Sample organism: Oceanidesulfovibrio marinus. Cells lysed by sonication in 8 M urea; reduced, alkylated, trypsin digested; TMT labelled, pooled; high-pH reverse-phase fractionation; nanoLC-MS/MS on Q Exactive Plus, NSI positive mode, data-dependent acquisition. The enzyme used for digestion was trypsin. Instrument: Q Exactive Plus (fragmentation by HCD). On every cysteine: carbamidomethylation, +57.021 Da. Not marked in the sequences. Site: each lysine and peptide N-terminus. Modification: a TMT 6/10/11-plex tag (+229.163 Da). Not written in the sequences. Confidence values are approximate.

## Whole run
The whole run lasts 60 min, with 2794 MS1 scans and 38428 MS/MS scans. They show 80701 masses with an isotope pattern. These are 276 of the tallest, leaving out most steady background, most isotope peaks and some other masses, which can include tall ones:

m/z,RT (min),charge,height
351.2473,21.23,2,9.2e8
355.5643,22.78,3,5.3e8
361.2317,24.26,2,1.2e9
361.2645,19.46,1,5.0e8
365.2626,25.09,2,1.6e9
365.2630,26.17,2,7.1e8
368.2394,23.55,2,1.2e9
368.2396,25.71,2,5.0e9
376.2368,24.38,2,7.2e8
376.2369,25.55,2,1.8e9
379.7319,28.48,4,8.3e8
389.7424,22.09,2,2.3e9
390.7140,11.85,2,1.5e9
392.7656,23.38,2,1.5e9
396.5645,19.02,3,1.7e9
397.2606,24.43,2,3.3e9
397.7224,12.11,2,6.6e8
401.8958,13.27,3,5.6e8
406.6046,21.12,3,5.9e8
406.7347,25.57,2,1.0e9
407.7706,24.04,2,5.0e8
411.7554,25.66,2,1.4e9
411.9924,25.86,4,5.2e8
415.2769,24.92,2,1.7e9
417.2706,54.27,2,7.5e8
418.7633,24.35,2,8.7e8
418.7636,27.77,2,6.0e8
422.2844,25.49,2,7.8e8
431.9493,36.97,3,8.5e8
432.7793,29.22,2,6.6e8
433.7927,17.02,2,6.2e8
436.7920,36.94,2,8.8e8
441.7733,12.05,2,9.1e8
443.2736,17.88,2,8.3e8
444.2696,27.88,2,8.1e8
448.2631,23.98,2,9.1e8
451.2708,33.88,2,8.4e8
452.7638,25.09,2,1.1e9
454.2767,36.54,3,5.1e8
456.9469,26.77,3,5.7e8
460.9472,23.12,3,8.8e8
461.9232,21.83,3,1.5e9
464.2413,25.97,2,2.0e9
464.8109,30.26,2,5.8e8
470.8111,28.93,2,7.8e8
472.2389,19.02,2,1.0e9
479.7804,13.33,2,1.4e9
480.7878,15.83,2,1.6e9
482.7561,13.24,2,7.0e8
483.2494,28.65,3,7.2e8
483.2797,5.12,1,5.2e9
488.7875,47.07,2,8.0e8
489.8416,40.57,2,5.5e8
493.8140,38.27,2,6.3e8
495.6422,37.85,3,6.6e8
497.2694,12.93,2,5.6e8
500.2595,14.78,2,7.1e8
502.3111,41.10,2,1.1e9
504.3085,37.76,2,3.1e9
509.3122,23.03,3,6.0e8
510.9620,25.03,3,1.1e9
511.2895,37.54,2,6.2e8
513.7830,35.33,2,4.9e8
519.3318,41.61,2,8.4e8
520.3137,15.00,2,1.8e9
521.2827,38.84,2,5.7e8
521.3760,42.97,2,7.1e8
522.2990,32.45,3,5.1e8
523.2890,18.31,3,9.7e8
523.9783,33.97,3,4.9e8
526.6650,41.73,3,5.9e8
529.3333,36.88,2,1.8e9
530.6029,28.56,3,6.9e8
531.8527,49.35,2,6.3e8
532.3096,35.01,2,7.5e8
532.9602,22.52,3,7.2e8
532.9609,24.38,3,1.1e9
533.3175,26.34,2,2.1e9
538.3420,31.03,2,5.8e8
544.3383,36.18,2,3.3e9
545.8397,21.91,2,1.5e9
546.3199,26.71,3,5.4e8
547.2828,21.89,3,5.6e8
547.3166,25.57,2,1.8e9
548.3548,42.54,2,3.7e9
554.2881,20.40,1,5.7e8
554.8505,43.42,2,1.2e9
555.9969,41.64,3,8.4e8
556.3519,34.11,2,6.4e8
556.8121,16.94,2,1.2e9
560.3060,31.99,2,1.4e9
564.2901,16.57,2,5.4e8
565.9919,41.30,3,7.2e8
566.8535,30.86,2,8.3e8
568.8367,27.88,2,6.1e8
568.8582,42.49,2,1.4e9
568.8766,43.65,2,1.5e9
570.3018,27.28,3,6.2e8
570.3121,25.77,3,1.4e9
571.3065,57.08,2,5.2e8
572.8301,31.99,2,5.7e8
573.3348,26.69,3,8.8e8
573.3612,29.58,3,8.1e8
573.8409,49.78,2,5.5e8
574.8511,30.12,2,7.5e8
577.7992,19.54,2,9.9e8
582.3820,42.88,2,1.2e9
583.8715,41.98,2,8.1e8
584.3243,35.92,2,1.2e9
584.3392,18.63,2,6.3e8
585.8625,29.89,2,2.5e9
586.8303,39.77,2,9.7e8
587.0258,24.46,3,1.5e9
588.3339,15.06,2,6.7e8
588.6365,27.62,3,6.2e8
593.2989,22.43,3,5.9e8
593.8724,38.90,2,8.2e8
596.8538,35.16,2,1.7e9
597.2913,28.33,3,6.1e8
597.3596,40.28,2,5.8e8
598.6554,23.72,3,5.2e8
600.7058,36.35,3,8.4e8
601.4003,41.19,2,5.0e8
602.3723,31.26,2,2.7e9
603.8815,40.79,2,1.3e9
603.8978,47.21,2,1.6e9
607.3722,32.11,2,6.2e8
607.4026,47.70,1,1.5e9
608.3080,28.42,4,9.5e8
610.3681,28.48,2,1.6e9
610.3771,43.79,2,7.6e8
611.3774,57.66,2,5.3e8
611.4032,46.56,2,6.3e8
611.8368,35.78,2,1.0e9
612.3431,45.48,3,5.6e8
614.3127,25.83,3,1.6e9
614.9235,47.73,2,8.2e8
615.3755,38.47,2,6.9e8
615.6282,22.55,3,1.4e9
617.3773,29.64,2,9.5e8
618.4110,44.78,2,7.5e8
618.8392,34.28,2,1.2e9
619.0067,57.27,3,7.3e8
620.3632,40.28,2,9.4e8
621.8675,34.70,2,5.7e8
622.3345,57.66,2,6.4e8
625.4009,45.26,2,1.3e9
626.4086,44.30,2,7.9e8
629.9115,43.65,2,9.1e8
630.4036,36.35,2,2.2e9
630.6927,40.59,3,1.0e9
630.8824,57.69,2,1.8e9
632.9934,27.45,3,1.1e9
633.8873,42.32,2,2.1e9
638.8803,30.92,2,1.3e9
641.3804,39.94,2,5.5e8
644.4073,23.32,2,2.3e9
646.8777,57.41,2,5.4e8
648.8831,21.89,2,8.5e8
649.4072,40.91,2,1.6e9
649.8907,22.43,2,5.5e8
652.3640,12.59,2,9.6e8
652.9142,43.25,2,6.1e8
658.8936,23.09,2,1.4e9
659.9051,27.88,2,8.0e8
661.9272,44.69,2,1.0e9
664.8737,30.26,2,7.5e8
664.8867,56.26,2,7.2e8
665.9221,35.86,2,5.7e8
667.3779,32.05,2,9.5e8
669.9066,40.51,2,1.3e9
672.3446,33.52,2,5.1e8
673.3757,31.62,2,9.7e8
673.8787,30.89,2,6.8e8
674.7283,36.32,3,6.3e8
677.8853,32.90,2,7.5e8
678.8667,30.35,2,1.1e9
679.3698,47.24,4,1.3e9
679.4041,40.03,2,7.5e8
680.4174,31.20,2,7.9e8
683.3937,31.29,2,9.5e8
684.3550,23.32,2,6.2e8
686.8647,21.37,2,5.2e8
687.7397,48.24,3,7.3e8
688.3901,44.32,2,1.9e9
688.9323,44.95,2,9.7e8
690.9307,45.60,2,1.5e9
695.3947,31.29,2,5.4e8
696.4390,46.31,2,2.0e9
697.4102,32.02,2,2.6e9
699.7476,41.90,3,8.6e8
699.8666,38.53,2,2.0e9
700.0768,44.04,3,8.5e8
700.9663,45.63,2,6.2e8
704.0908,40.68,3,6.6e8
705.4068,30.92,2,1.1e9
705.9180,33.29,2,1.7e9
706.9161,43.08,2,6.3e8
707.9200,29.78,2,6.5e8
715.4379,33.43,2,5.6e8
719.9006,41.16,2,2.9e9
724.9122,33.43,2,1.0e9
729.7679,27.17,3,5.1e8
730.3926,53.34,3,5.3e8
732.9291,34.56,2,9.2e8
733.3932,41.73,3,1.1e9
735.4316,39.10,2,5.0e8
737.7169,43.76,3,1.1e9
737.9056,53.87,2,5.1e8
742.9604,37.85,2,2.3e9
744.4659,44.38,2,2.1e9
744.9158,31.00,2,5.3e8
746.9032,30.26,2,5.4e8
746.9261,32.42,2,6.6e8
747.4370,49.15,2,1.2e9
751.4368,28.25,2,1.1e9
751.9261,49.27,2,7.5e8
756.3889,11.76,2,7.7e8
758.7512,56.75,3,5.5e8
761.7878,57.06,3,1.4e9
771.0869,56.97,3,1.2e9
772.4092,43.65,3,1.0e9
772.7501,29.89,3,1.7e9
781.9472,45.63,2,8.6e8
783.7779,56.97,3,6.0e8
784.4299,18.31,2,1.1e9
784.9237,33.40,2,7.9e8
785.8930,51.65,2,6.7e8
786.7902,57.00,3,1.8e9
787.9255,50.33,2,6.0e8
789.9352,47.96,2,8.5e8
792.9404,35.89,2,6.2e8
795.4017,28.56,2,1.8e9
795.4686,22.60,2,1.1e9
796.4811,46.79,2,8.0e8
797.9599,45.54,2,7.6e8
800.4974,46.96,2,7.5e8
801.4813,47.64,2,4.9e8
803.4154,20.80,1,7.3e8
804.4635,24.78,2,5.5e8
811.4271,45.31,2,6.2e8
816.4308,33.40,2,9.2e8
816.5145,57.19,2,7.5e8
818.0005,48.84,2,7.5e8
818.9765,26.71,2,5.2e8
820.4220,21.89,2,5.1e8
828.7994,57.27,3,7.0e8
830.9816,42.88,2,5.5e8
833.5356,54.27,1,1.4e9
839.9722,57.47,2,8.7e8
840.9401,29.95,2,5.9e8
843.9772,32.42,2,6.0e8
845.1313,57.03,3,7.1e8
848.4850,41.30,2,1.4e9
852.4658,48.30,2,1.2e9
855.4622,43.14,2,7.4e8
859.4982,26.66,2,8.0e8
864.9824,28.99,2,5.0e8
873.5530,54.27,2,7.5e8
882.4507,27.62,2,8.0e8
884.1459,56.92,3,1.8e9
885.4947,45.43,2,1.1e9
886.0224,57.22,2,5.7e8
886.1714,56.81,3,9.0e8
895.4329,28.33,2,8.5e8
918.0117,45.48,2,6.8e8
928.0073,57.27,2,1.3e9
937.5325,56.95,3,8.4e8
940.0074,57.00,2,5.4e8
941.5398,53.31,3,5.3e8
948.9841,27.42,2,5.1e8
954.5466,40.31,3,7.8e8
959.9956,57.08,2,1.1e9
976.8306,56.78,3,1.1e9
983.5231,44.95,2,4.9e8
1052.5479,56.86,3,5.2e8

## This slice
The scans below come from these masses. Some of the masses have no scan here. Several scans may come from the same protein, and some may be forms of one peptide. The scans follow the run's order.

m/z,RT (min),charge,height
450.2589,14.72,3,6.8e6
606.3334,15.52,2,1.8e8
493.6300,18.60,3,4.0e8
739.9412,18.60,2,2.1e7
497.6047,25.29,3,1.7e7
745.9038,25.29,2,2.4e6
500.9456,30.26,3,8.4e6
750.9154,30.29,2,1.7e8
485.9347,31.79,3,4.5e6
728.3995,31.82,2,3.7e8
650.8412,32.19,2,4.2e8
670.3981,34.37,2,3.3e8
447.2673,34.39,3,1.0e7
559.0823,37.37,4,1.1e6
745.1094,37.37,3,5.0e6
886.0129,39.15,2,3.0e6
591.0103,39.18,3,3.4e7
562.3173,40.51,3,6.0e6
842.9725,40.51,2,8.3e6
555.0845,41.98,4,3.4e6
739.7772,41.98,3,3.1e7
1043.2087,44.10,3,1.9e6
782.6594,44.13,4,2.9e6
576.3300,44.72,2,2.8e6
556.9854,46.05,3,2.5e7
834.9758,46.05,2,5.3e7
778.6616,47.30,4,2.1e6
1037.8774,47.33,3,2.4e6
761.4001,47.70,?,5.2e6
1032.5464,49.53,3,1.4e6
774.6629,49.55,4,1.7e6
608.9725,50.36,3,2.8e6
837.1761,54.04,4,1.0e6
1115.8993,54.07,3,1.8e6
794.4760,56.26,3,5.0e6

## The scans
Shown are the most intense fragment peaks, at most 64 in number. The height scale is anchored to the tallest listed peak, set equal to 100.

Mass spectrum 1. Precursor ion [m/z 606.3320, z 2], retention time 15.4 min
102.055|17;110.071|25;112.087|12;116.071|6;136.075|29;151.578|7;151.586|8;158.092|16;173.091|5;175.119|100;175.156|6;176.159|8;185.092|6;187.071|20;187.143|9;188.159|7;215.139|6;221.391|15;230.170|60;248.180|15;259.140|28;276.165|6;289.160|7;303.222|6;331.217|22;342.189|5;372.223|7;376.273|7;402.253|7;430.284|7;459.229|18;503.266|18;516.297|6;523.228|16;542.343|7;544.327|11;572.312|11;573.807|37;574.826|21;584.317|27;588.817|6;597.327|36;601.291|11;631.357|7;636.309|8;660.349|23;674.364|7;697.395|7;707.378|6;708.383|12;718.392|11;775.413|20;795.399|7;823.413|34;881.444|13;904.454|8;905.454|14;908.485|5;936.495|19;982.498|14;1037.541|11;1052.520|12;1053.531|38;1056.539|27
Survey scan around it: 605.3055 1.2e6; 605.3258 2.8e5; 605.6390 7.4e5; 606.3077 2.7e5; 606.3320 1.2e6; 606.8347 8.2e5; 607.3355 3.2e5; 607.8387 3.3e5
Peak annotations: 175.119 is y1+ | 276.165 is y2+ | 881.444 is y8+ | 331.217 is b1+ | 402.253 is b2+ | 516.297 is b3+ | 660.349 is b5+ | 823.413 is b6+ | 936.495 is b7+ | 1037.541 is b8+ | 158.092 is y1-NH3+ | 259.140 is y2-NH3+ | 372.223 is y3-NH3+ | 303.222 is a1+ | 597.327 is parent-H2O++ | 112.087 is R-NH3 immonium | 136.075 is Y immonium | 230.170 is whole tag
What it could be:
- TANSGYLTR | confident
From: DNA-directed RNA polymerase subunit beta' (rpoC, A0A6P1ZI03)
Further peaks fit a co-eluting peptide: TVNSSGEATTISM(+15.99)GGR (3+), giving 289.160 is y3+ | 430.284 is b2+ | 523.228 is y5+ | 544.327 is b3+ | 631.357 is b4+ | 636.309 is y6+ | 718.392 is b5+ | 775.413 is b6+ | 904.454 is b7+

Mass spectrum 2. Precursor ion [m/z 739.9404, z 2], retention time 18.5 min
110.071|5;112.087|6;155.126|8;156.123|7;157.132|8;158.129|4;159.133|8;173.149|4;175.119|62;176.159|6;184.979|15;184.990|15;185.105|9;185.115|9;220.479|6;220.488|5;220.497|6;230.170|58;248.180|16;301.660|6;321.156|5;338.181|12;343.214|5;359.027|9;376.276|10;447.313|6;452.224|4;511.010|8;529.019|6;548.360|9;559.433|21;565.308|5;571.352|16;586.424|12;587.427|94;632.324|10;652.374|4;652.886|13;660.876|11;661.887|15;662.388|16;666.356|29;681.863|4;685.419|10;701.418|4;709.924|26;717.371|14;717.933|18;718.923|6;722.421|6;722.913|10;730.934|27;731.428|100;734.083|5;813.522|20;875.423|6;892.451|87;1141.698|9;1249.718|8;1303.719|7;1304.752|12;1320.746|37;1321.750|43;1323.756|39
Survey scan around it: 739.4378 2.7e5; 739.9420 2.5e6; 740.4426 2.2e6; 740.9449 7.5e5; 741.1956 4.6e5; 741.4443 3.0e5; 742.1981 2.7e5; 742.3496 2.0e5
Peak annotations: 175.119 is y1+ | 338.181 is y2+ | 452.224 is y3+ | 565.308 is y4+ | 666.356 is y5+ | 892.451 is y7+ | 587.427 is b1+ | 813.522 is b3+ | 1141.698 is b6+ | 571.352 is b6++ | 1304.752 is b7+ | 652.886 is b7++ | 321.156 is y2-NH3+ | 875.423 is y7-NH3+ | 559.433 is a1+ | 730.934 is parent-H2O++ | 731.428 is parent-NH3++ | 112.087 is R-NH3 immonium | 230.170 is whole tag
What it could be:
- KPETINYR | confident
From: DNA-directed RNA polymerase subunit beta' (rpoC, A0A6P1ZI03)

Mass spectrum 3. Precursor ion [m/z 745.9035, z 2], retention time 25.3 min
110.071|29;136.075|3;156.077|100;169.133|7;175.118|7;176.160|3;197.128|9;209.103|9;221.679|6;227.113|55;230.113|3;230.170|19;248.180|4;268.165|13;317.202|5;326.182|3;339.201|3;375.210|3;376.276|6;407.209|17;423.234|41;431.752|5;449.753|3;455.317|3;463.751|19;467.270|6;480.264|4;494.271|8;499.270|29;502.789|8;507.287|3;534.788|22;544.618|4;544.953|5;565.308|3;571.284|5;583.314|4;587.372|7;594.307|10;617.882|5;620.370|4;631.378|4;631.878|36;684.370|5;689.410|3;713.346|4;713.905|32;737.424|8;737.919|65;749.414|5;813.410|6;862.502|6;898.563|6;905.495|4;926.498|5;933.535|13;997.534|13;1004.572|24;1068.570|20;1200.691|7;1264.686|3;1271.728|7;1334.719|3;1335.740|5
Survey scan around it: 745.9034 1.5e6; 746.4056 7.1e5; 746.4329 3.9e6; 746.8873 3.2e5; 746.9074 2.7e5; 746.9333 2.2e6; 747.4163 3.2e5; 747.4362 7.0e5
Peak annotations: 156.077 is y1+ | 227.113 is y2+ | 326.182 is y3+ | 423.234 is y4+ | 494.271 is y5+ | 565.308 is y6+ | 571.284 is b3+ | 684.370 is b4+ | 813.410 is b5+ | 926.498 is b6+ | 463.751 is b6++ | 997.534 is b7+ | 499.270 is b7++ | 1068.570 is b8+ | 534.788 is b8++ | 583.314 is b9++ | 1264.686 is b10+ | 209.103 is y2-H2O+ | 507.287 is b3-CH4SO+ | 620.370 is b4-CH4SO+ | 749.414 is b5-CH4SO+ | 862.502 is b6-CH4SO+ | 933.535 is b7-CH4SO+ | 1004.572 is b8-CH4SO+ | 1200.691 is b10-CH4SO+ | 1271.728 is b11-CH4SO+ | 713.905 is parent-CH4SO++ | 169.133 is internal PV-CO | 197.128 is internal PV | 268.165 is internal APV | 339.201 is internal AAPV | 110.071 is H immonium | 230.170 is whole tag
What it could be:
- M(+15.99)GHIELAAPVAH | confident
From: DNA-directed RNA polymerase subunit beta' (rpoC, A0A6P1ZI03)

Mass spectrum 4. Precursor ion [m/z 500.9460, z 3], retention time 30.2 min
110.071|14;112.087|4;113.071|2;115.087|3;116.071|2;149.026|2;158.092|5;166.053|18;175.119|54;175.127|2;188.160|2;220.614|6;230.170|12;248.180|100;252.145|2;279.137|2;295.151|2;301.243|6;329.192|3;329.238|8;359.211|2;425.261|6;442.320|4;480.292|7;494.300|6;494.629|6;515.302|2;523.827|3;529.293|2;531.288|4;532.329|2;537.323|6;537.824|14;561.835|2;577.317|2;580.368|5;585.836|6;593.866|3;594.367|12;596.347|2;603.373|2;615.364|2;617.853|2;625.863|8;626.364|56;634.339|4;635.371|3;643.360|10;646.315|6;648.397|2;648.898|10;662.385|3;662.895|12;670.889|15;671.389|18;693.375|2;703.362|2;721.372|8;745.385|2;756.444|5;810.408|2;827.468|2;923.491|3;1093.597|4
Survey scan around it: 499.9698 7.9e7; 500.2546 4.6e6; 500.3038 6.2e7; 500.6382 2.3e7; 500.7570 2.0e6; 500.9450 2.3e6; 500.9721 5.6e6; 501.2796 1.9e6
Peak annotations: 175.119 is y1+ | 329.192 is y3+ | 531.288 is y5+ | 646.315 is y6+ | 745.385 is y7+ | 515.302 is b3+ | 643.360 is b4+ | 756.444 is b5+ | 158.092 is y1-NH3+ | 615.364 is a4+ | 112.087 is R-NH3 immonium | 230.170 is whole tag
What it could be:
- LDGQLVDTTPGR | confident
From: DNA-directed RNA polymerase subunit beta' (rpoC, A0A6P1ZI03)

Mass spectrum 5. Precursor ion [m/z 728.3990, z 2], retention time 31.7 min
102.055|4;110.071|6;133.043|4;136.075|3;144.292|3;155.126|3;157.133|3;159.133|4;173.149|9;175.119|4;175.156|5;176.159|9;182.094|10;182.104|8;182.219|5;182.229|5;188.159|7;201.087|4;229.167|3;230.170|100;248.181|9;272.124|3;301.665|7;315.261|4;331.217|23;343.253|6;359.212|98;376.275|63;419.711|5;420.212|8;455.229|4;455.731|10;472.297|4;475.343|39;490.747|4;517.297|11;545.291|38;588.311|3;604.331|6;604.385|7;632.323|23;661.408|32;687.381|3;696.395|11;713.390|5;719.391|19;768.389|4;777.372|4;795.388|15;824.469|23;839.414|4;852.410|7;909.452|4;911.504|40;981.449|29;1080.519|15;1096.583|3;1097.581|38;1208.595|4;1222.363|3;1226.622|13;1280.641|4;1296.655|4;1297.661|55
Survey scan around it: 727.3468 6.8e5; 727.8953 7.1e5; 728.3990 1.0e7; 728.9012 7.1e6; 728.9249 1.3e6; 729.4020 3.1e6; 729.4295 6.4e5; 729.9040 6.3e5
Peak annotations: 376.275 is y1+ | 475.343 is y2+ | 604.385 is y3+ | 661.408 is y4+ | 824.469 is y5+ | 911.504 is y6+ | 1097.581 is y7+ | 359.212 is b1+ | 545.291 is b2+ | 632.323 is b3+ | 795.388 is b4+ | 852.410 is b5+ | 981.449 is b6+ | 1080.519 is b7+ | 777.372 is b4-H2O+ | 331.217 is a1+ | 517.297 is a2+ | 604.331 is a3+ | 719.391 is parent-H2O++ | 102.055 is E immonium | 136.075 is Y immonium | 230.170 is whole tag
What it could be:
- EWSYGEVK | confident
From: DNA-directed RNA polymerase subunit beta' (rpoC, A0A6P1ZI03)

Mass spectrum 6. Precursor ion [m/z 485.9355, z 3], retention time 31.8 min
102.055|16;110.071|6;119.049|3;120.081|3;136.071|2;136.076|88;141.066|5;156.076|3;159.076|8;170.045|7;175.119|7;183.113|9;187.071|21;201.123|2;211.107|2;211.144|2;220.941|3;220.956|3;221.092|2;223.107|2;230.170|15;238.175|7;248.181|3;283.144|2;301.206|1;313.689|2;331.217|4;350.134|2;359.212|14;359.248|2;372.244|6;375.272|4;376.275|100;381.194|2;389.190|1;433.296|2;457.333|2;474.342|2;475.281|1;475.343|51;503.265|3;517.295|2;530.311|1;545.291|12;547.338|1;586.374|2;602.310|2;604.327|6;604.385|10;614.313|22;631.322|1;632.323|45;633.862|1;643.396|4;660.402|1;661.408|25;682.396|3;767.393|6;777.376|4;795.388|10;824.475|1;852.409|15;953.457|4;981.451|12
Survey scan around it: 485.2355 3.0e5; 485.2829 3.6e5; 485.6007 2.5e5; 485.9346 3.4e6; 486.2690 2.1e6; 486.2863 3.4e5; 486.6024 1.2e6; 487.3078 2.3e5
Same neutral mass as scan 5, at another charge and at about the same time. Recurring here: that scan's b4+, b5+, b6+, y1+, y2+, y3+, y4+ and y5+.
Peak annotations: 376.275 is y1+ | 475.343 is y2+ | 238.175 is y2++ | 604.385 is y3+ | 661.408 is y4+ | 824.475 is y5+ | 359.212 is b1+ | 545.291 is b2+ | 632.323 is b3+ | 795.388 is b4+ | 852.409 is b5+ | 981.451 is b6+ | 359.248 is y1-NH3+ | 457.333 is y2-H2O+ | 586.374 is y3-H2O+ | 643.396 is y4-H2O+ | 614.313 is b3-H2O+ | 777.376 is b4-H2O+ | 331.217 is a1+ | 517.295 is a2+ | 604.327 is a3+ | 767.393 is a4+ | 953.457 is a6+ | 159.076 is internal GE-CO | 187.071 is internal GE | 221.092 is internal YG | 350.134 is internal YGE | 102.055 is E immonium | 136.076 is Y immonium | 230.170 is whole tag
What it could be:
- EWSYGEVK | confident
From: DNA-directed RNA polymerase subunit beta' (rpoC, A0A6P1ZI03)

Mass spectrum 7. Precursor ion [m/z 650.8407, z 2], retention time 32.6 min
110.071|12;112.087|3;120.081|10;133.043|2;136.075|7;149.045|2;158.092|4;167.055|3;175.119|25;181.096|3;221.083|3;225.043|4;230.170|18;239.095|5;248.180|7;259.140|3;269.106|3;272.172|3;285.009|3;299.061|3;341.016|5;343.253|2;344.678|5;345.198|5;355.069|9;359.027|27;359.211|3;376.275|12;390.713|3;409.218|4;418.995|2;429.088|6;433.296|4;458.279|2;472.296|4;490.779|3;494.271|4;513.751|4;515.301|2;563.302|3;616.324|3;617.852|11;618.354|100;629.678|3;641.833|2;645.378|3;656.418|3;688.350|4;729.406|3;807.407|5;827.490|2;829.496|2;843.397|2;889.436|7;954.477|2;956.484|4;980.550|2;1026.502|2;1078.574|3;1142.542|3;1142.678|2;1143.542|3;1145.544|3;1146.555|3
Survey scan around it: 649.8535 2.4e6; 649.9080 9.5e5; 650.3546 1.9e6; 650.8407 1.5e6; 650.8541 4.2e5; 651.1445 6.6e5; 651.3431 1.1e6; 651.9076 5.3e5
Peak annotations: 175.119 is y1+ | 494.271 is y4+ | 843.397 is y7+ | 956.484 is y8+ | 345.198 is b1+ | 458.279 is b2+ | 515.301 is b3+ | 807.407 is b5+ | 954.477 is b6+ | 158.092 is y1-NH3+ | 259.140 is y2-NH3+ | 641.833 is parent-H2O++ | 112.087 is R-NH3 immonium | 120.081 is F immonium | 136.075 is Y immonium | 230.170 is whole tag
What it could be:
- DLGYEFATR | confident
From: DNA-directed RNA polymerase subunit beta' (rpoC, A0A6P1ZI03)

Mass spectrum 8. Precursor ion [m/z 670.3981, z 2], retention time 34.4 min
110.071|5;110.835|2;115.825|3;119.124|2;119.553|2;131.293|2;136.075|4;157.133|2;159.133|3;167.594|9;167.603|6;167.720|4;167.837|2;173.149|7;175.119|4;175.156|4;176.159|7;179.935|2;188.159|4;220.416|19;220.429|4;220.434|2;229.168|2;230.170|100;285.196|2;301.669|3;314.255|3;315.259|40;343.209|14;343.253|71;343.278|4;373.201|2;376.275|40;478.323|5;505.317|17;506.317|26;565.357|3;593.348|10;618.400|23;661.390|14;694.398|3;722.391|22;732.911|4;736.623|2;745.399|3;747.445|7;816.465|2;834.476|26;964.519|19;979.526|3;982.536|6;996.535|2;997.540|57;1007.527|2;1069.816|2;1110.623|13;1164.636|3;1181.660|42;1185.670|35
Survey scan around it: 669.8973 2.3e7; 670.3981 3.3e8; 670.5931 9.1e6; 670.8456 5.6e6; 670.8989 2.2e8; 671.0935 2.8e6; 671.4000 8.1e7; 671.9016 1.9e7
Peak annotations: 376.275 is y1+ | 505.317 is y2+ | 618.400 is y3+ | 747.445 is y4+ | 834.476 is y5+ | 997.540 is y6+ | 343.253 is b1+ | 506.317 is b2+ | 593.348 is b3+ | 722.391 is b4+ | 964.519 is b6+ | 816.465 is y5-H2O+ | 979.526 is y6-H2O+ | 315.259 is a1+ | 478.323 is a2+ | 565.357 is a3+ | 694.398 is a4+ | 661.390 is parent-H2O++ | 136.075 is Y immonium | 230.170 is whole tag
What it could be:
- IYSELEK | confident
From: DNA-directed RNA polymerase subunit beta' (rpoC, A0A6P1ZI03)

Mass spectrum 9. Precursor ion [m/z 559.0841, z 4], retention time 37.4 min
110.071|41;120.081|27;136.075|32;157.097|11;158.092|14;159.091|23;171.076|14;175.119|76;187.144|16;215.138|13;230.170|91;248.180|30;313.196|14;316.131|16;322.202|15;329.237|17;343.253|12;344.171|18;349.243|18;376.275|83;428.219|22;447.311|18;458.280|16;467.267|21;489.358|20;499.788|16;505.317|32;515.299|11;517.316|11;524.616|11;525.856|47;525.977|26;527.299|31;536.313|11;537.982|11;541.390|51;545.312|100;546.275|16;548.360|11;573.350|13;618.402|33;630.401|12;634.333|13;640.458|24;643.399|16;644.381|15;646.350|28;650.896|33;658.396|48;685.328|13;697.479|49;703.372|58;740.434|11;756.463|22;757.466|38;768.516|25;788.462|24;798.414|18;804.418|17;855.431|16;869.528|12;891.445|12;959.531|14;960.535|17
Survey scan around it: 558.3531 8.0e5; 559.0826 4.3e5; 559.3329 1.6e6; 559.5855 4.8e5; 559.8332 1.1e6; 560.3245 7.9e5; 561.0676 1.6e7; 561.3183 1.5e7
Peak annotations: 376.275 is y1+ | 505.317 is y2+ | 618.402 is y3+ | 467.267 is y6++ | 788.462 is y10++ | 525.977 is y10+++ | 458.280 is b2+ | 545.312 is b3+ | 658.396 is b4+ | 650.896 is b8++ | 869.528 is y6-CH4SO+ | 756.463 is y10-CH4SO++ | 527.299 is b3-H2O+ | 517.316 is a3+ | 630.401 is a4+ | 316.131 is internal PAM(+15.99) | 643.399 is internal PSTK | 230.170 is whole tag
What it could be:
- DLSIPSTKPAM(+15.99)LEK | confident
From: DNA-directed RNA polymerase subunit beta' (rpoC, A0A6P1ZI03)

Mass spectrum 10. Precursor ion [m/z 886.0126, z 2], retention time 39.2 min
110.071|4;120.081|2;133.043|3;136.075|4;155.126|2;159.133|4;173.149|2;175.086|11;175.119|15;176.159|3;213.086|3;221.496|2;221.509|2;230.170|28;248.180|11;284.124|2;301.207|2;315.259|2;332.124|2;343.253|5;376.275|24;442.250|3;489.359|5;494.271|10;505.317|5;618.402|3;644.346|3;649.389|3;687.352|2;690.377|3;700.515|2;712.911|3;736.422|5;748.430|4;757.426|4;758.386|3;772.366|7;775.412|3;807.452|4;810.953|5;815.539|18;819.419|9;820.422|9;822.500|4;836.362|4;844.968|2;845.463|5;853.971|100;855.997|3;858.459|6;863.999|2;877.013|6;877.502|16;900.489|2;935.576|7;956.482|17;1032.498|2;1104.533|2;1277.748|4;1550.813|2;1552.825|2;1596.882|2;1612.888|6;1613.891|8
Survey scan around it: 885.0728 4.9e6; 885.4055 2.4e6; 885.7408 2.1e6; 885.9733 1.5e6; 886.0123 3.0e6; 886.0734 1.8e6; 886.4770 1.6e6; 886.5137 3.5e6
Compared with scan 7, the neutral mass is about 470.34 Da heavier. The peaks in common include that scan's y1+, y4+ and y8+. Moved by the same mass: scan 7's b1+ to 815.539 (b3+ here), b5+ to 1277.748 (b7+ here).
Peak annotations: 175.119 is y1+ | 494.271 is y4+ | 956.482 is y8+ | 343.253 is b1+ | 700.515 is b2+ | 815.539 is b3+ | 1277.748 is b7+ | 712.911 is b8++ | 748.430 is b9++ | 315.259 is a1+ | 877.013 is parent-H2O++ | 877.502 is parent-NH3++ | 120.081 is F immonium | 136.075 is Y immonium | 230.170 is whole tag
What it could be:
- LKDLGYEFATR | confident
From: DNA-directed RNA polymerase subunit beta' (rpoC, A0A6P1ZI03)

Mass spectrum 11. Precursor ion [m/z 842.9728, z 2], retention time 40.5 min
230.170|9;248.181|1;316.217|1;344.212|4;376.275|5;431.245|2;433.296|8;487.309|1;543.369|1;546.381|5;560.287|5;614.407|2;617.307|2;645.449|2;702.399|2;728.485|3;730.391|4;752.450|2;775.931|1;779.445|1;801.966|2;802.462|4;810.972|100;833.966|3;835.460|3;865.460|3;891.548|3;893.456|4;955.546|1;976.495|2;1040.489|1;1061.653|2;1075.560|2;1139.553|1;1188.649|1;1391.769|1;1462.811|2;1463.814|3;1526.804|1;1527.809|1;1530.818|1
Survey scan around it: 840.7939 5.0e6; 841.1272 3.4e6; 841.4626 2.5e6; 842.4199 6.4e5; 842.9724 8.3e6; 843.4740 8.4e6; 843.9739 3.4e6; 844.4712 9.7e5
Peak annotations: 376.275 is y1+ | 433.296 is y2+ | 546.381 is y3+ | 645.449 is y4+ | 955.546 is y6+ | 344.212 is b1+ | 431.245 is b2+ | 560.287 is b3+ | 617.307 is b4+ | 730.391 is b5+ | 893.456 is b6+ | 1040.489 is b7+ | 1139.553 is b8+ | 728.485 is y5-CH4SO+ | 891.548 is y6-CH4SO+ | 1061.653 is y8-CH4SO+ | 976.495 is b7-CH4SO+ | 1075.560 is b8-CH4SO+ | 1188.649 is b9-CH4SO+ | 316.217 is a1+ | 702.399 is a5+ | 865.460 is a6+ | 810.972 is parent-CH4SO++ | 833.966 is parent-H2O++ | 230.170 is whole tag
What it could be:
- NSEGLYM(+15.99)VLGK | confident
From: DNA-directed RNA polymerase subunit beta' (rpoC, A0A6P1ZI03)

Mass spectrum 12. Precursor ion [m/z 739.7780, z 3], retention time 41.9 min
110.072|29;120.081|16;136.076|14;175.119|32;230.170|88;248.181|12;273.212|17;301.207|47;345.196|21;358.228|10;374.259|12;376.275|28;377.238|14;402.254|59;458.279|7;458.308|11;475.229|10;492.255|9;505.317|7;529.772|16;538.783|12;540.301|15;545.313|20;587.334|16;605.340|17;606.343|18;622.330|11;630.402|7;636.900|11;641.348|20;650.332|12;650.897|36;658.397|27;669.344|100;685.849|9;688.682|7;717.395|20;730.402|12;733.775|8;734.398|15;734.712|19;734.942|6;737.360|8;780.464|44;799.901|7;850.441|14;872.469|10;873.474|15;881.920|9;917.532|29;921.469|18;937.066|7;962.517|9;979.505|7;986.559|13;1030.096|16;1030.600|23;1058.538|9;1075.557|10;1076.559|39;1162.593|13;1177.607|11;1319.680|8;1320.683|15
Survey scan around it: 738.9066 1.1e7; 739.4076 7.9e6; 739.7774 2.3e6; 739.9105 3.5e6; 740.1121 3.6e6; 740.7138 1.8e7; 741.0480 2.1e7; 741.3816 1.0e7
Relative to scan 9, this peptide measures about 16.00 Da lighter. Shared peaks include that scan's b2+, b3+, b4+, b8++, y1+ and y2+. Shifted by that mass, divided by the ion's charge: that scan's y10++ to 780.464.
Peak annotations: 376.275 is y1+ | 505.317 is y2+ | 917.532 is y6+ | 780.464 is y10++ | 937.066 is y13++ | 345.196 is b1+ | 458.279 is b2+ | 545.313 is b3+ | 658.397 is b4+ | 650.897 is b8++ | 734.942 is b10++ | 630.402 is a4+ | 733.775 is parent-H2O+++ | 230.170 is whole tag
What it could be:
- DLSIPSTKPAMLEK | confident
From: DNA-directed RNA polymerase subunit beta' (rpoC, A0A6P1ZI03)
Further peaks fit a co-eluting peptide: GGTAAFIDAEHALDVNYAR (3+), giving 175.119 is y1+ | 587.334 is b5+ | 622.330 is y5+ | 734.398 is b6+ | 737.360 is y6+ | 850.441 is y7+ | 962.517 is b8+ | 1058.538 is y9+ | 1162.593 is b10+

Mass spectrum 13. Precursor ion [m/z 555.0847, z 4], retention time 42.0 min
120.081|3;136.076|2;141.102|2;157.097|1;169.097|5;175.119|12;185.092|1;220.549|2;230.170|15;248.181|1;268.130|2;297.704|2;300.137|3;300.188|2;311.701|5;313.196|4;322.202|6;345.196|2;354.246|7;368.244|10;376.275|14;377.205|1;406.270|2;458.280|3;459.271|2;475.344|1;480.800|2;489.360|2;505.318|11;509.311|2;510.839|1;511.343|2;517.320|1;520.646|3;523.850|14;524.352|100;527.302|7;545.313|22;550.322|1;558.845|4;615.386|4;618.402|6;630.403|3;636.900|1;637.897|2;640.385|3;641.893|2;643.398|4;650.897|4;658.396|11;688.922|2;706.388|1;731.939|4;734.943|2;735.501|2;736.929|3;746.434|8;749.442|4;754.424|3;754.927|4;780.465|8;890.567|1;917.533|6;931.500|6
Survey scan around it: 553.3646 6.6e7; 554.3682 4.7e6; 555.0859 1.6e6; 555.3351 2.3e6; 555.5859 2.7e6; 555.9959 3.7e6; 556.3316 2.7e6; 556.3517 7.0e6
Same neutral mass as scan 12, in a different charge state and at about the same time. The peaks in common include scan 12's b3+, b4+, b8++, b10++, y1+, y2+, y6+ and y10++.
Peak annotations: 376.275 is y1+ | 505.318 is y2+ | 618.402 is y3+ | 749.442 is y4+ | 917.533 is y6+ | 459.271 is y6++ | 637.897 is y7++ | 731.939 is y9++ | 780.465 is y10++ | 520.646 is y10+++ | 345.196 is b1+ | 458.280 is b2+ | 545.313 is b3+ | 658.396 is b4+ | 650.897 is b8++ | 734.943 is b10++ | 527.302 is b3-H2O+ | 640.385 is b4-H2O+ | 641.893 is b8-H2O++ | 517.320 is a3+ | 630.403 is a4+ | 300.137 is internal PAM | 643.398 is internal PSTK | 230.170 is whole tag
What it could be:
- DLSIPSTKPAMLEK | confident
From: DNA-directed RNA polymerase subunit beta' (rpoC, A0A6P1ZI03)

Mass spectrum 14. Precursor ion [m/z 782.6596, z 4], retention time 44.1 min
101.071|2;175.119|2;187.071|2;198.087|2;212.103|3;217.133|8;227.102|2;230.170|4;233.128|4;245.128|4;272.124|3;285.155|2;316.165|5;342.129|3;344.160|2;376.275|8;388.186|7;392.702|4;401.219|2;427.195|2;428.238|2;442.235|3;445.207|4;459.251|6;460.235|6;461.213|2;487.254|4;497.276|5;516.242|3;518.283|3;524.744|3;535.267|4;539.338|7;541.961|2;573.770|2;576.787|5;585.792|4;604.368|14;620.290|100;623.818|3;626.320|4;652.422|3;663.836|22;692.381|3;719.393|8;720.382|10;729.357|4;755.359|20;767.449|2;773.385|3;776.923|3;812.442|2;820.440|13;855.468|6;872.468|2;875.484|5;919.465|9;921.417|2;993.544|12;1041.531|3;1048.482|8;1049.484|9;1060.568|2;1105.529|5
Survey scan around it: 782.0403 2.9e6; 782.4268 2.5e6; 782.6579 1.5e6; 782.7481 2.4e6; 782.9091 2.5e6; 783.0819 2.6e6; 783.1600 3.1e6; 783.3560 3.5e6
Peak annotations: 175.119 is y1+ | 212.103 is y3++ | 919.465 is y8+ | 460.235 is y8++ | 1105.529 is y10+ | 392.702 is b5++ | 442.235 is b6++ | 535.267 is b8++ | 585.792 is b9++ | 663.836 is b11++ | 720.382 is b12++ | 776.923 is b13++ | 812.442 is b14++ | 855.468 is y8-CH4SO+ | 428.238 is y8-CH4SO++ | 516.242 is y9-NH3++ | 1041.531 is y10-CH4SO+ | 576.787 is b9-H2O++ | 626.320 is b10-H2O++ | 101.071 is Q immonium | 230.170 is whole tag
What it could be:
- GHM(+15.99)VNVGETVGIIAAQSIGEPGTQLTM(+15.99)R | fairly confident
From: DNA-directed RNA polymerase subunit beta' (rpoC, A0A6P1ZI03)

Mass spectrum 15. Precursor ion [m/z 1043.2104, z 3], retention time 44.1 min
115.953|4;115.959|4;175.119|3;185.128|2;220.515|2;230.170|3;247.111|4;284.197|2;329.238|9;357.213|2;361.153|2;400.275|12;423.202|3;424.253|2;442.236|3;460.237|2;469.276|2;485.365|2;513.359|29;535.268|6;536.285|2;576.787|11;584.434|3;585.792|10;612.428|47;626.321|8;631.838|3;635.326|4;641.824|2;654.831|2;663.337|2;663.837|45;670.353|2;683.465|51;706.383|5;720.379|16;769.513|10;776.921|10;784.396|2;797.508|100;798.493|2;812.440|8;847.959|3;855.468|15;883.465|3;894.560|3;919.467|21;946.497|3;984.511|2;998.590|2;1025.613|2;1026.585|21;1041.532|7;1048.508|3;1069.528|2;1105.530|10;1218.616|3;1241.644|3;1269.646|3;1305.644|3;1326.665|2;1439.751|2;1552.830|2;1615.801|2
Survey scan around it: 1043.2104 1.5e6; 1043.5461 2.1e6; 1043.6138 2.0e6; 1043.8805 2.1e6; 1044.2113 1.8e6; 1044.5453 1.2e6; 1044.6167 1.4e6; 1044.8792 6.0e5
Same neutral mass as scan 14, in a different charge state and at about the same time. Recurring here: scan 14's b11++, b12++, b13++, b14++, y1+, y8+, y8++ and y10+.
Peak annotations: 175.119 is y1+ | 423.202 is y3+ | 536.285 is y4+ | 919.467 is y8+ | 460.237 is y8++ | 1048.508 is y9+ | 1105.530 is y10+ | 1218.616 is y11+ | 1305.644 is y12+ | 424.253 is b2+ | 670.353 is b4+ | 784.396 is b5+ | 883.465 is b6+ | 442.236 is b6++ | 1069.528 is b8+ | 535.268 is b8++ | 585.792 is b9++ | 1269.646 is b10+ | 635.326 is b10++ | 1326.665 is b11+ | 663.837 is b11++ | 1439.751 is b12+ | 720.379 is b12++ | 1552.830 is b13+ | 776.921 is b13++ | 812.440 is b14++ | 847.959 is b15++ | 984.511 is y9-CH4SO+ | 576.787 is b9-H2O++ | 626.321 is b10-H2O++ | 654.831 is b11-H2O++ | 946.497 is b17-H2O++ | 855.468 is a6+ | 1041.532 is a8+ | 1241.644 is a10+ | 284.197 is internal GII | 361.153 is internal M(+15.99)VN | 230.170 is whole tag
What it could be:
- GHM(+15.99)VNVGETVGIIAAQSIGEPGTQLTM(+15.99)R | confident
From: DNA-directed RNA polymerase subunit beta' (rpoC, A0A6P1ZI03)

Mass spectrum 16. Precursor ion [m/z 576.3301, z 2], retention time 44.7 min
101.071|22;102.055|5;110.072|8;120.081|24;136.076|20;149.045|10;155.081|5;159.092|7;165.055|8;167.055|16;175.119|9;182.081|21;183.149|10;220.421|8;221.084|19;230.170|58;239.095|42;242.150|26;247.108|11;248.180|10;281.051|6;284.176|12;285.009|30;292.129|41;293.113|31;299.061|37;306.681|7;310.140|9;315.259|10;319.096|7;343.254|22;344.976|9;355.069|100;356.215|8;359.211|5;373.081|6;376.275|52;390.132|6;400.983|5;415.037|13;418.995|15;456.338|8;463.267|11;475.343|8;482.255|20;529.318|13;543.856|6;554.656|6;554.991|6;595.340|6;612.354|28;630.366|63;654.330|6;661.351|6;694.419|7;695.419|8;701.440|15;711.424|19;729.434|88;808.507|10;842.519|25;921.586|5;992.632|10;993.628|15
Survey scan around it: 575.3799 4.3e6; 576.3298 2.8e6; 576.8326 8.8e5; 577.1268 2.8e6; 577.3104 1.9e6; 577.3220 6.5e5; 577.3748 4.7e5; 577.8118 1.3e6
Peak annotations: 182.081 is y1+ | 310.140 is y2+ | 359.211 is b1+ | 529.318 is b3+ | 630.366 is b4+ | 729.434 is b5+ | 842.519 is b6+ | 292.129 is y2-H2O+ | 293.113 is y2-NH3+ | 612.354 is b4-H2O+ | 711.424 is b5-H2O+ | 701.440 is a5+ | 101.071 is Q immonium | 102.055 is E immonium | 136.076 is Y immonium | 230.170 is whole tag
What it could be:
- EGLTVLQY | confident
From: DNA-directed RNA polymerase subunit beta' (rpoC, A0A6P1ZI03)

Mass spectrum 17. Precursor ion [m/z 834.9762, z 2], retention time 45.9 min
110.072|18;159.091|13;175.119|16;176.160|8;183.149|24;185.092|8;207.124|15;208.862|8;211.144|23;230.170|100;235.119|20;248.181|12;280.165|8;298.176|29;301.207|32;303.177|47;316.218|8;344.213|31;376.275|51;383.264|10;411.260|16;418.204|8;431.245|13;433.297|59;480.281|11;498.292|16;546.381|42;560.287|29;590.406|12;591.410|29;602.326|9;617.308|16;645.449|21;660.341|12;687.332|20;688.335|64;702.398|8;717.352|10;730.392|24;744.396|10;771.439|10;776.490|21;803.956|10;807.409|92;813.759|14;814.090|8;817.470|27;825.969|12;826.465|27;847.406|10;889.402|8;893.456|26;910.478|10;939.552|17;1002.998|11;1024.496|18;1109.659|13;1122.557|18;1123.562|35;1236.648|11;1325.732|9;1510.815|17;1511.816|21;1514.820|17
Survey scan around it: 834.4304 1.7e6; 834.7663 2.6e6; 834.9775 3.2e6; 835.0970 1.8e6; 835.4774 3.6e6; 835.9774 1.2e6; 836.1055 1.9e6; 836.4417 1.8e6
Against scan 11, this peptide measures about 15.99 Da lighter. Shared peaks include scan 11's b3+, b4+, b5+, b6+, y1+, y2+, y3+ and y4+. Shifted by that mass: scan 11's b7+ to 1024.496, b8+ to 1123.562, y6+ to 939.552.
Peak annotations: 376.275 is y1+ | 433.297 is y2+ | 546.381 is y3+ | 645.449 is y4+ | 776.490 is y5+ | 939.552 is y6+ | 1109.659 is y8+ | 1325.732 is y10+ | 344.213 is b1+ | 431.245 is b2+ | 560.287 is b3+ | 617.308 is b4+ | 730.392 is b5+ | 893.456 is b6+ | 1024.496 is b7+ | 1123.562 is b8+ | 1236.648 is b9+ | 316.218 is a1+ | 702.398 is a5+ | 825.969 is parent-H2O++ | 826.465 is parent-NH3++ | 230.170 is whole tag
What it could be:
- NSEGLYMVLGK | confident
From: DNA-directed RNA polymerase subunit beta' (rpoC, A0A6P1ZI03)

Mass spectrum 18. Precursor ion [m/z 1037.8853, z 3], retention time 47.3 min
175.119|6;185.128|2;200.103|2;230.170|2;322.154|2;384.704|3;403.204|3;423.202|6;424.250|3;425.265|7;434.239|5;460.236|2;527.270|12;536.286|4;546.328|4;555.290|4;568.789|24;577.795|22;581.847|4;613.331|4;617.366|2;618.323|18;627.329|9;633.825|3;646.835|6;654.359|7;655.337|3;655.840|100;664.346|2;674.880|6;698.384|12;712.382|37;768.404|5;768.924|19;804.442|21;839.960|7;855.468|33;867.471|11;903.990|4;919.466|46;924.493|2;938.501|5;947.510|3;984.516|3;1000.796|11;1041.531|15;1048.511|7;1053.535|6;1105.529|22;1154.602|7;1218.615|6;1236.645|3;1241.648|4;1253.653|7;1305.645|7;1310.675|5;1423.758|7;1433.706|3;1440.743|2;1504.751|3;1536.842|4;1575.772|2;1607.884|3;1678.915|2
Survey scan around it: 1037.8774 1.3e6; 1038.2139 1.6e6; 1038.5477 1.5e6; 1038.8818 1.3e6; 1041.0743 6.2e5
Compared with scan 14, this peptide measures about 15.98 Da lighter. Recurring here: that scan's y1+, y8+, y8++ and y10+. Shifted by that mass, divided by the ion's charge: that scan's b5++ to 384.704, b6++ to 434.239, b8++ to 527.270, b9++ to 577.795, b11++ to 655.840.
Peak annotations: 175.119 is y1+ | 322.154 is y2+ | 423.202 is y3+ | 536.286 is y4+ | 664.346 is y5+ | 919.466 is y8+ | 460.236 is y8++ | 1048.511 is y9+ | 1105.529 is y10+ | 1218.615 is y11+ | 1305.645 is y12+ | 1433.706 is y13+ | 1504.751 is y14+ | 1575.772 is y15+ | 424.250 is b2+ | 555.290 is b3+ | 654.359 is b4+ | 768.404 is b5+ | 384.704 is b5++ | 867.471 is b6+ | 434.239 is b6++ | 924.493 is b7+ | 1053.535 is b8+ | 527.270 is b8++ | 577.795 is b9++ | 1253.653 is b10+ | 627.329 is b10++ | 1310.675 is b11+ | 655.840 is b11++ | 1423.758 is b12+ | 712.382 is b12++ | 1536.842 is b13+ | 768.924 is b13++ | 1607.884 is b14+ | 804.442 is b14++ | 1678.915 is b15+ | 839.960 is b15++ | 903.990 is b16++ | 947.510 is b17++ | 855.468 is y8-CH4SO+ | 984.516 is y9-CH4SO+ | 1041.531 is y10-CH4SO+ | 1241.648 is y12-CH4SO+ | 1440.743 is y14-CH4SO+ | 568.789 is b9-H2O++ | 618.323 is b10-H2O++ | 646.835 is b11-H2O++ | 938.501 is b17-H2O++ | 185.128 is internal IA | 200.103 is internal AQ | 230.170 is whole tag
What it could be:
- GHMVNVGETVGIIAAQSIGEPGTQLTM(+15.99)R | fairly confident
From: DNA-directed RNA polymerase subunit beta' (rpoC, A0A6P1ZI03)

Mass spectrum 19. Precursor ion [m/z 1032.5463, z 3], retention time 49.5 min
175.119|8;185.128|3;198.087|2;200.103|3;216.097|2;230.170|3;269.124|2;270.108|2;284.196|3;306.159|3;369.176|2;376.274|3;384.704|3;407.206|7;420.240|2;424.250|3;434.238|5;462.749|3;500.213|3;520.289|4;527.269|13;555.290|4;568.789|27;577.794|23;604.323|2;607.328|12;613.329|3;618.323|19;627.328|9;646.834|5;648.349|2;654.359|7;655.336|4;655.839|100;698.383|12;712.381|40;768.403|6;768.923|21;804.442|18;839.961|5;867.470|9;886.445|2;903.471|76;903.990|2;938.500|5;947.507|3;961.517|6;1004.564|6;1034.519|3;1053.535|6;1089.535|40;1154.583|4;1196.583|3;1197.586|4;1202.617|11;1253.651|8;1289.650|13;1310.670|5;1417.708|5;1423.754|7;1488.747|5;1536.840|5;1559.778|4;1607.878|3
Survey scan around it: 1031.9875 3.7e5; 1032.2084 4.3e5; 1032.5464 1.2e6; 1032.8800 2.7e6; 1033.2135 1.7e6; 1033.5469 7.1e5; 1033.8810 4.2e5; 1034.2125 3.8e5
Compared with scan 18, this peptide measures about 16.02 Da lighter. Recurring here: scan 18's b13+, b13++, b14+, b14++, b15++, b16++, b17++ and y1+. Moved by the same mass: scan 18's y10+ to 1089.535, y11+ to 1202.617, y12+ to 1289.650, y13+ to 1417.708, y14+ to 1488.747.
Peak annotations: 175.119 is y1+ | 306.159 is y2+ | 407.206 is y3+ | 520.289 is y4+ | 648.349 is y5+ | 903.471 is y8+ | 1089.535 is y10+ | 1202.617 is y11+ | 1289.650 is y12+ | 1417.708 is y13+ | 1488.747 is y14+ | 1559.778 is y15+ | 424.250 is b2+ | 555.290 is b3+ | 654.359 is b4+ | 768.403 is b5+ | 384.704 is b5++ | 867.470 is b6+ | 434.238 is b6++ | 462.749 is b7++ | 1053.535 is b8+ | 527.269 is b8++ | 1154.583 is b9+ | 577.794 is b9++ | 1253.651 is b10+ | 627.328 is b10++ | 1310.670 is b11+ | 655.839 is b11++ | 1423.754 is b12+ | 712.381 is b12++ | 1536.840 is b13+ | 768.923 is b13++ | 1607.878 is b14+ | 804.442 is b14++ | 839.961 is b15++ | 903.990 is b16++ | 947.507 is b17++ | 886.445 is y8-NH3+ | 568.789 is b9-H2O++ | 618.323 is b10-H2O++ | 646.834 is b11-H2O++ | 938.500 is b17-H2O++ | 185.128 is internal IA | 198.087 is internal QS-H2O | 200.103 is internal AQ | 216.097 is internal QS | 284.196 is internal GII | 230.170 is whole tag
What it could be:
- GHMVNVGETVGIIAAQSIGEPGTQLTMR | confident
From: DNA-directed RNA polymerase subunit beta' (rpoC, A0A6P1ZI03)

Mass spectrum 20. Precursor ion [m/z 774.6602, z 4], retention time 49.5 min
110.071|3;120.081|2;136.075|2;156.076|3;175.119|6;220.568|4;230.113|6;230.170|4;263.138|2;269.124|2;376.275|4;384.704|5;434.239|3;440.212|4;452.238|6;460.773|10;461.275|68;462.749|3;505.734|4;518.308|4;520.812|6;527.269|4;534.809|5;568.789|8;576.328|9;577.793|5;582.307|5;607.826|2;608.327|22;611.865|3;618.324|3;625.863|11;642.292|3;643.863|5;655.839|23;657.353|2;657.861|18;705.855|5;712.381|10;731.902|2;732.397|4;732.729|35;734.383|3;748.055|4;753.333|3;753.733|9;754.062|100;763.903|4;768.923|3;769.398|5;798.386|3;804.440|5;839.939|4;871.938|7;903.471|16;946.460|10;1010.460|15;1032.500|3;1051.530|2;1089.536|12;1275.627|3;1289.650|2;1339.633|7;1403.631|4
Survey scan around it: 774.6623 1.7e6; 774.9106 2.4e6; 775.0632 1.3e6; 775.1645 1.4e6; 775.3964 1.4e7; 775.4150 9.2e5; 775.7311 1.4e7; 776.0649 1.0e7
Same neutral mass as scan 19, at another charge and at about the same time. Recurring here: scan 19's b11++, b12++, b13++, b14++, y1+, y8+, y10+ and y12+.
Peak annotations: 175.119 is y1+ | 903.471 is y8+ | 452.238 is y8++ | 1089.536 is y10+ | 1289.650 is y12+ | 384.704 is b5++ | 434.239 is b6++ | 462.749 is b7++ | 527.269 is b8++ | 577.793 is b9++ | 655.839 is b11++ | 712.381 is b12++ | 768.923 is b13++ | 804.440 is b14++ | 568.789 is b9-H2O++ | 618.324 is b10-H2O++ | 110.071 is H immonium | 230.170 is whole tag
What it could be:
- GHMVNVGETVGIIAAQSIGEPGTQLTMR | confident
From: DNA-directed RNA polymerase subunit beta' (rpoC, A0A6P1ZI03)

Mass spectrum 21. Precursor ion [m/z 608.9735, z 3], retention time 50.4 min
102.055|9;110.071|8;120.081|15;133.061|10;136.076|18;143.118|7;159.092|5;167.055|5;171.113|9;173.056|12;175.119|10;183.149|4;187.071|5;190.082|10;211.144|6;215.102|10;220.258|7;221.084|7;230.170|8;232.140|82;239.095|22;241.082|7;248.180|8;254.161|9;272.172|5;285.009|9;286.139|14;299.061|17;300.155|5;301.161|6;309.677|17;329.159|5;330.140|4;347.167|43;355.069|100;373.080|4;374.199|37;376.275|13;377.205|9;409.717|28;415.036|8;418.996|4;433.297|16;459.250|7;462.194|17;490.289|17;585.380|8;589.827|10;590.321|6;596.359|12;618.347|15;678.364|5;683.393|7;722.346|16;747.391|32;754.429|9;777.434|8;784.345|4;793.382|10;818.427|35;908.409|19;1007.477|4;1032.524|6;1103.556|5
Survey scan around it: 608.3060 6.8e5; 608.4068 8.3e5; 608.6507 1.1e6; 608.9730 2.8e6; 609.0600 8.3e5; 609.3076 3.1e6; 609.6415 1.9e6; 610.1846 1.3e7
Peak annotations: 175.119 is y1+ | 232.140 is y2+ | 347.167 is y3+ | 462.194 is y4+ | 722.346 is y6+ | 793.382 is y7+ | 908.409 is y8+ | 1007.477 is y9+ | 377.205 is b1+ | 490.289 is b2+ | 618.347 is b3+ | 747.391 is b4+ | 818.427 is b5+ | 1032.524 is b7+ | 1103.556 is b8+ | 329.159 is y3-H2O+ | 330.140 is y3-NH3+ | 683.393 is b4-CH4SO+ | 754.429 is b5-CH4SO+ | 286.139 is internal AVD | 300.155 is internal EAV | 102.055 is E immonium | 120.081 is F immonium | 230.170 is whole tag
What it could be:
- M(+15.99)LQEAVDALFDN(+0.98)GR | confident
From: DNA-directed RNA polymerase subunit beta' (rpoC, A0A6P1ZI03)

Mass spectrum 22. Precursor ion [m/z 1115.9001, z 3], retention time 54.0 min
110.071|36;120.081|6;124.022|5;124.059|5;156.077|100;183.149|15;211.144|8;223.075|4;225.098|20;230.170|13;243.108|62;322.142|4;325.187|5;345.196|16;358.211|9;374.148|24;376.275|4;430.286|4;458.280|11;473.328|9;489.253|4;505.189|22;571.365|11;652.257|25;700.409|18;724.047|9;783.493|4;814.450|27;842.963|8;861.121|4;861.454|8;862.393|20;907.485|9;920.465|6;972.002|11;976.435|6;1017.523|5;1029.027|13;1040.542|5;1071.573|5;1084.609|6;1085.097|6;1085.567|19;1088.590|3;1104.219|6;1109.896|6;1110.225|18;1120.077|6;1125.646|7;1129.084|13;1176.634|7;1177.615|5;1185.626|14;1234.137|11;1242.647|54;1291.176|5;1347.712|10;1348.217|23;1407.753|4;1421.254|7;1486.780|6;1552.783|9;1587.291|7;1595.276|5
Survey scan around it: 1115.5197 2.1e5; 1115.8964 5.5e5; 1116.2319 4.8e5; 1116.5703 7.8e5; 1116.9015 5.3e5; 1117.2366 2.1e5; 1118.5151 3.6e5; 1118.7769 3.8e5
Peak annotations: 156.077 is y1+ | 243.108 is y2+ | 374.148 is y3+ | 505.189 is y4+ | 652.257 is y5+ | 862.393 is y7+ | 976.435 is y8+ | 345.196 is b1+ | 458.280 is b2+ | 571.365 is b3+ | 700.409 is b4+ | 814.450 is b5+ | 1040.542 is b7+ | 842.963 is b11++ | 907.485 is b12++ | 972.002 is b13++ | 1029.027 is b14++ | 1085.567 is b15++ | 1129.084 is b16++ | 1185.626 is b17++ | 1242.647 is b18++ | 1291.176 is b19++ | 1347.712 is b20++ | 1421.254 is b21++ | 1486.780 is b22++ | 225.098 is y2-H2O+ | 1120.077 is b16-H2O++ | 1234.137 is b18-NH3++ | 1587.291 is b24-NH3++ | 430.286 is a2+ | 1109.896 is parent-H2O+++ | 1110.225 is parent-NH3+++ | 183.149 is internal PI-CO | 211.144 is internal PI | 325.187 is internal LNP | 358.211 is internal PIF | 489.253 is internal PIFM | 110.071 is H immonium | 120.081 is F immonium | 230.170 is whole tag | 1348.217 is b20++ isotope
What it could be:
- DILENPETGEKEENISLNPIFMMSH | confident
From: DNA-directed RNA polymerase subunit beta' (rpoC, A0A6P1ZI03)

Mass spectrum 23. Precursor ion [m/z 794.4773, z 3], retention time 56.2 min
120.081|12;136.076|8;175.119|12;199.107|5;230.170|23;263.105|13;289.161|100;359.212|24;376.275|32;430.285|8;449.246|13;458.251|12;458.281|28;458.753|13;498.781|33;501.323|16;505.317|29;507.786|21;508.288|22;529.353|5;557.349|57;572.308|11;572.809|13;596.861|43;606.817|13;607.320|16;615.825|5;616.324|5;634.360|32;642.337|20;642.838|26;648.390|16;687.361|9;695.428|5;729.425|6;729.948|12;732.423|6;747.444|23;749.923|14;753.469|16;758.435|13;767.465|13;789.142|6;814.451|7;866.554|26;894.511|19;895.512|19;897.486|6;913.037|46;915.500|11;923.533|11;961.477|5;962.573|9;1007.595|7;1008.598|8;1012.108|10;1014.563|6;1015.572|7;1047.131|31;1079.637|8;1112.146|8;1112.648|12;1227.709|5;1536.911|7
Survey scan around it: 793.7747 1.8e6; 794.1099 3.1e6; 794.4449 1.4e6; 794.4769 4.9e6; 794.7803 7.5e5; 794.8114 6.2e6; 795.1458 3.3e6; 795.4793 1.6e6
Peak annotations: 175.119 is y1+ | 289.161 is y3+ | 923.533 is y9+ | 1079.637 is y10+ | 596.861 is y11++ | 758.435 is y14++ | 913.037 is y17++ | 962.573 is y18++ | 1012.108 is y19++ | 359.212 is b1+ | 458.281 is b2+ | 557.349 is b3+ | 753.469 is b5+ | 866.554 is b6+ | 729.948 is b11++ | 1047.131 is b17++ | 749.923 is y14-NH3++ | 430.285 is a2+ | 529.353 is a3+ | 230.170 is whole tag
What it could be:
- EVVPVIPPELRPLVPLDGGR | confident
From: DNA-directed RNA polymerase subunit beta' (rpoC, A0A6P1ZI03)

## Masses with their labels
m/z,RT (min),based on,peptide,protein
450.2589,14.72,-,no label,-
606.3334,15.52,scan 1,TANSGYLTR,rpoC
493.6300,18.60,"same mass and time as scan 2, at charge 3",KPETINYR,rpoC
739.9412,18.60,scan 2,KPETINYR,rpoC
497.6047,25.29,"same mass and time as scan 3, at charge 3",M(+15.99)GHIELAAPVAH,rpoC
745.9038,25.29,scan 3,M(+15.99)GHIELAAPVAH,rpoC
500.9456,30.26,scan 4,LDGQLVDTTPGR,rpoC
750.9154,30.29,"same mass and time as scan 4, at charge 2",LDGQLVDTTPGR,rpoC
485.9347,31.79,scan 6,EWSYGEVK,rpoC
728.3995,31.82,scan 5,EWSYGEVK,rpoC
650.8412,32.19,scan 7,DLGYEFATR,rpoC
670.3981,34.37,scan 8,IYSELEK,rpoC
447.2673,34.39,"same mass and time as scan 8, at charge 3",IYSELEK,rpoC
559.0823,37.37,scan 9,DLSIPSTKPAM(+15.99)LEK,rpoC
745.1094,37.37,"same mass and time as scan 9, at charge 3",DLSIPSTKPAM(+15.99)LEK,rpoC
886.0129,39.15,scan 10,LKDLGYEFATR,rpoC
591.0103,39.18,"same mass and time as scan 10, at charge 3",LKDLGYEFATR,rpoC
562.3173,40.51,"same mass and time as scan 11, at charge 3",NSEGLYM(+15.99)VLGK,rpoC
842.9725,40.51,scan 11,NSEGLYM(+15.99)VLGK,rpoC
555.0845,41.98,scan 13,DLSIPSTKPAMLEK,rpoC
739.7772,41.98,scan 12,DLSIPSTKPAMLEK,rpoC
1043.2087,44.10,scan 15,GHM(+15.99)VNVGETVGIIAAQSIGEPGTQLTM(+15.99)R,rpoC
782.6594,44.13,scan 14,GHM(+15.99)VNVGETVGIIAAQSIGEPGTQLTM(+15.99)R,rpoC
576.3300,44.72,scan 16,EGLTVLQY,rpoC
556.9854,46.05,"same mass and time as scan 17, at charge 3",NSEGLYMVLGK,rpoC
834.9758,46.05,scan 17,NSEGLYMVLGK,rpoC
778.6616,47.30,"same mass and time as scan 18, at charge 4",GHMVNVGETVGIIAAQSIGEPGTQLTM(+15.99)R,rpoC
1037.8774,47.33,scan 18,GHMVNVGETVGIIAAQSIGEPGTQLTM(+15.99)R,rpoC
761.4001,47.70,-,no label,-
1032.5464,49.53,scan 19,GHMVNVGETVGIIAAQSIGEPGTQLTMR,rpoC
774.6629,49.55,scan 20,GHMVNVGETVGIIAAQSIGEPGTQLTMR,rpoC
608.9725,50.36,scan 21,M(+15.99)LQEAVDALFDN(+0.98)GR,rpoC
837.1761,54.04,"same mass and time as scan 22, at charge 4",DILENPETGEKEENISLNPIFMMSH,rpoC
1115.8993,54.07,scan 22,DILENPETGEKEENISLNPIFMMSH,rpoC
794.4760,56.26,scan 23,EVVPVIPPELRPLVPLDGGR,rpoC

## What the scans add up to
- Scans 1, 2, 3, 4, 5, 6, 7, 8, 9, 10, 11, 12, 13, 14, 15, 16, 17, 18, 19, 20, 21, 22 and 23: 15 peptides of DNA-directed RNA polymerase subunit beta' (rpoC, A0A6P1ZI03). These scans cover residues 37-52, 107-118, 246-265, 304-317, 387-393, 558-569, 617-627, 636-649, 697-721, 759-766, 784-792, 900-927 and 962-972 of its 1384 residues.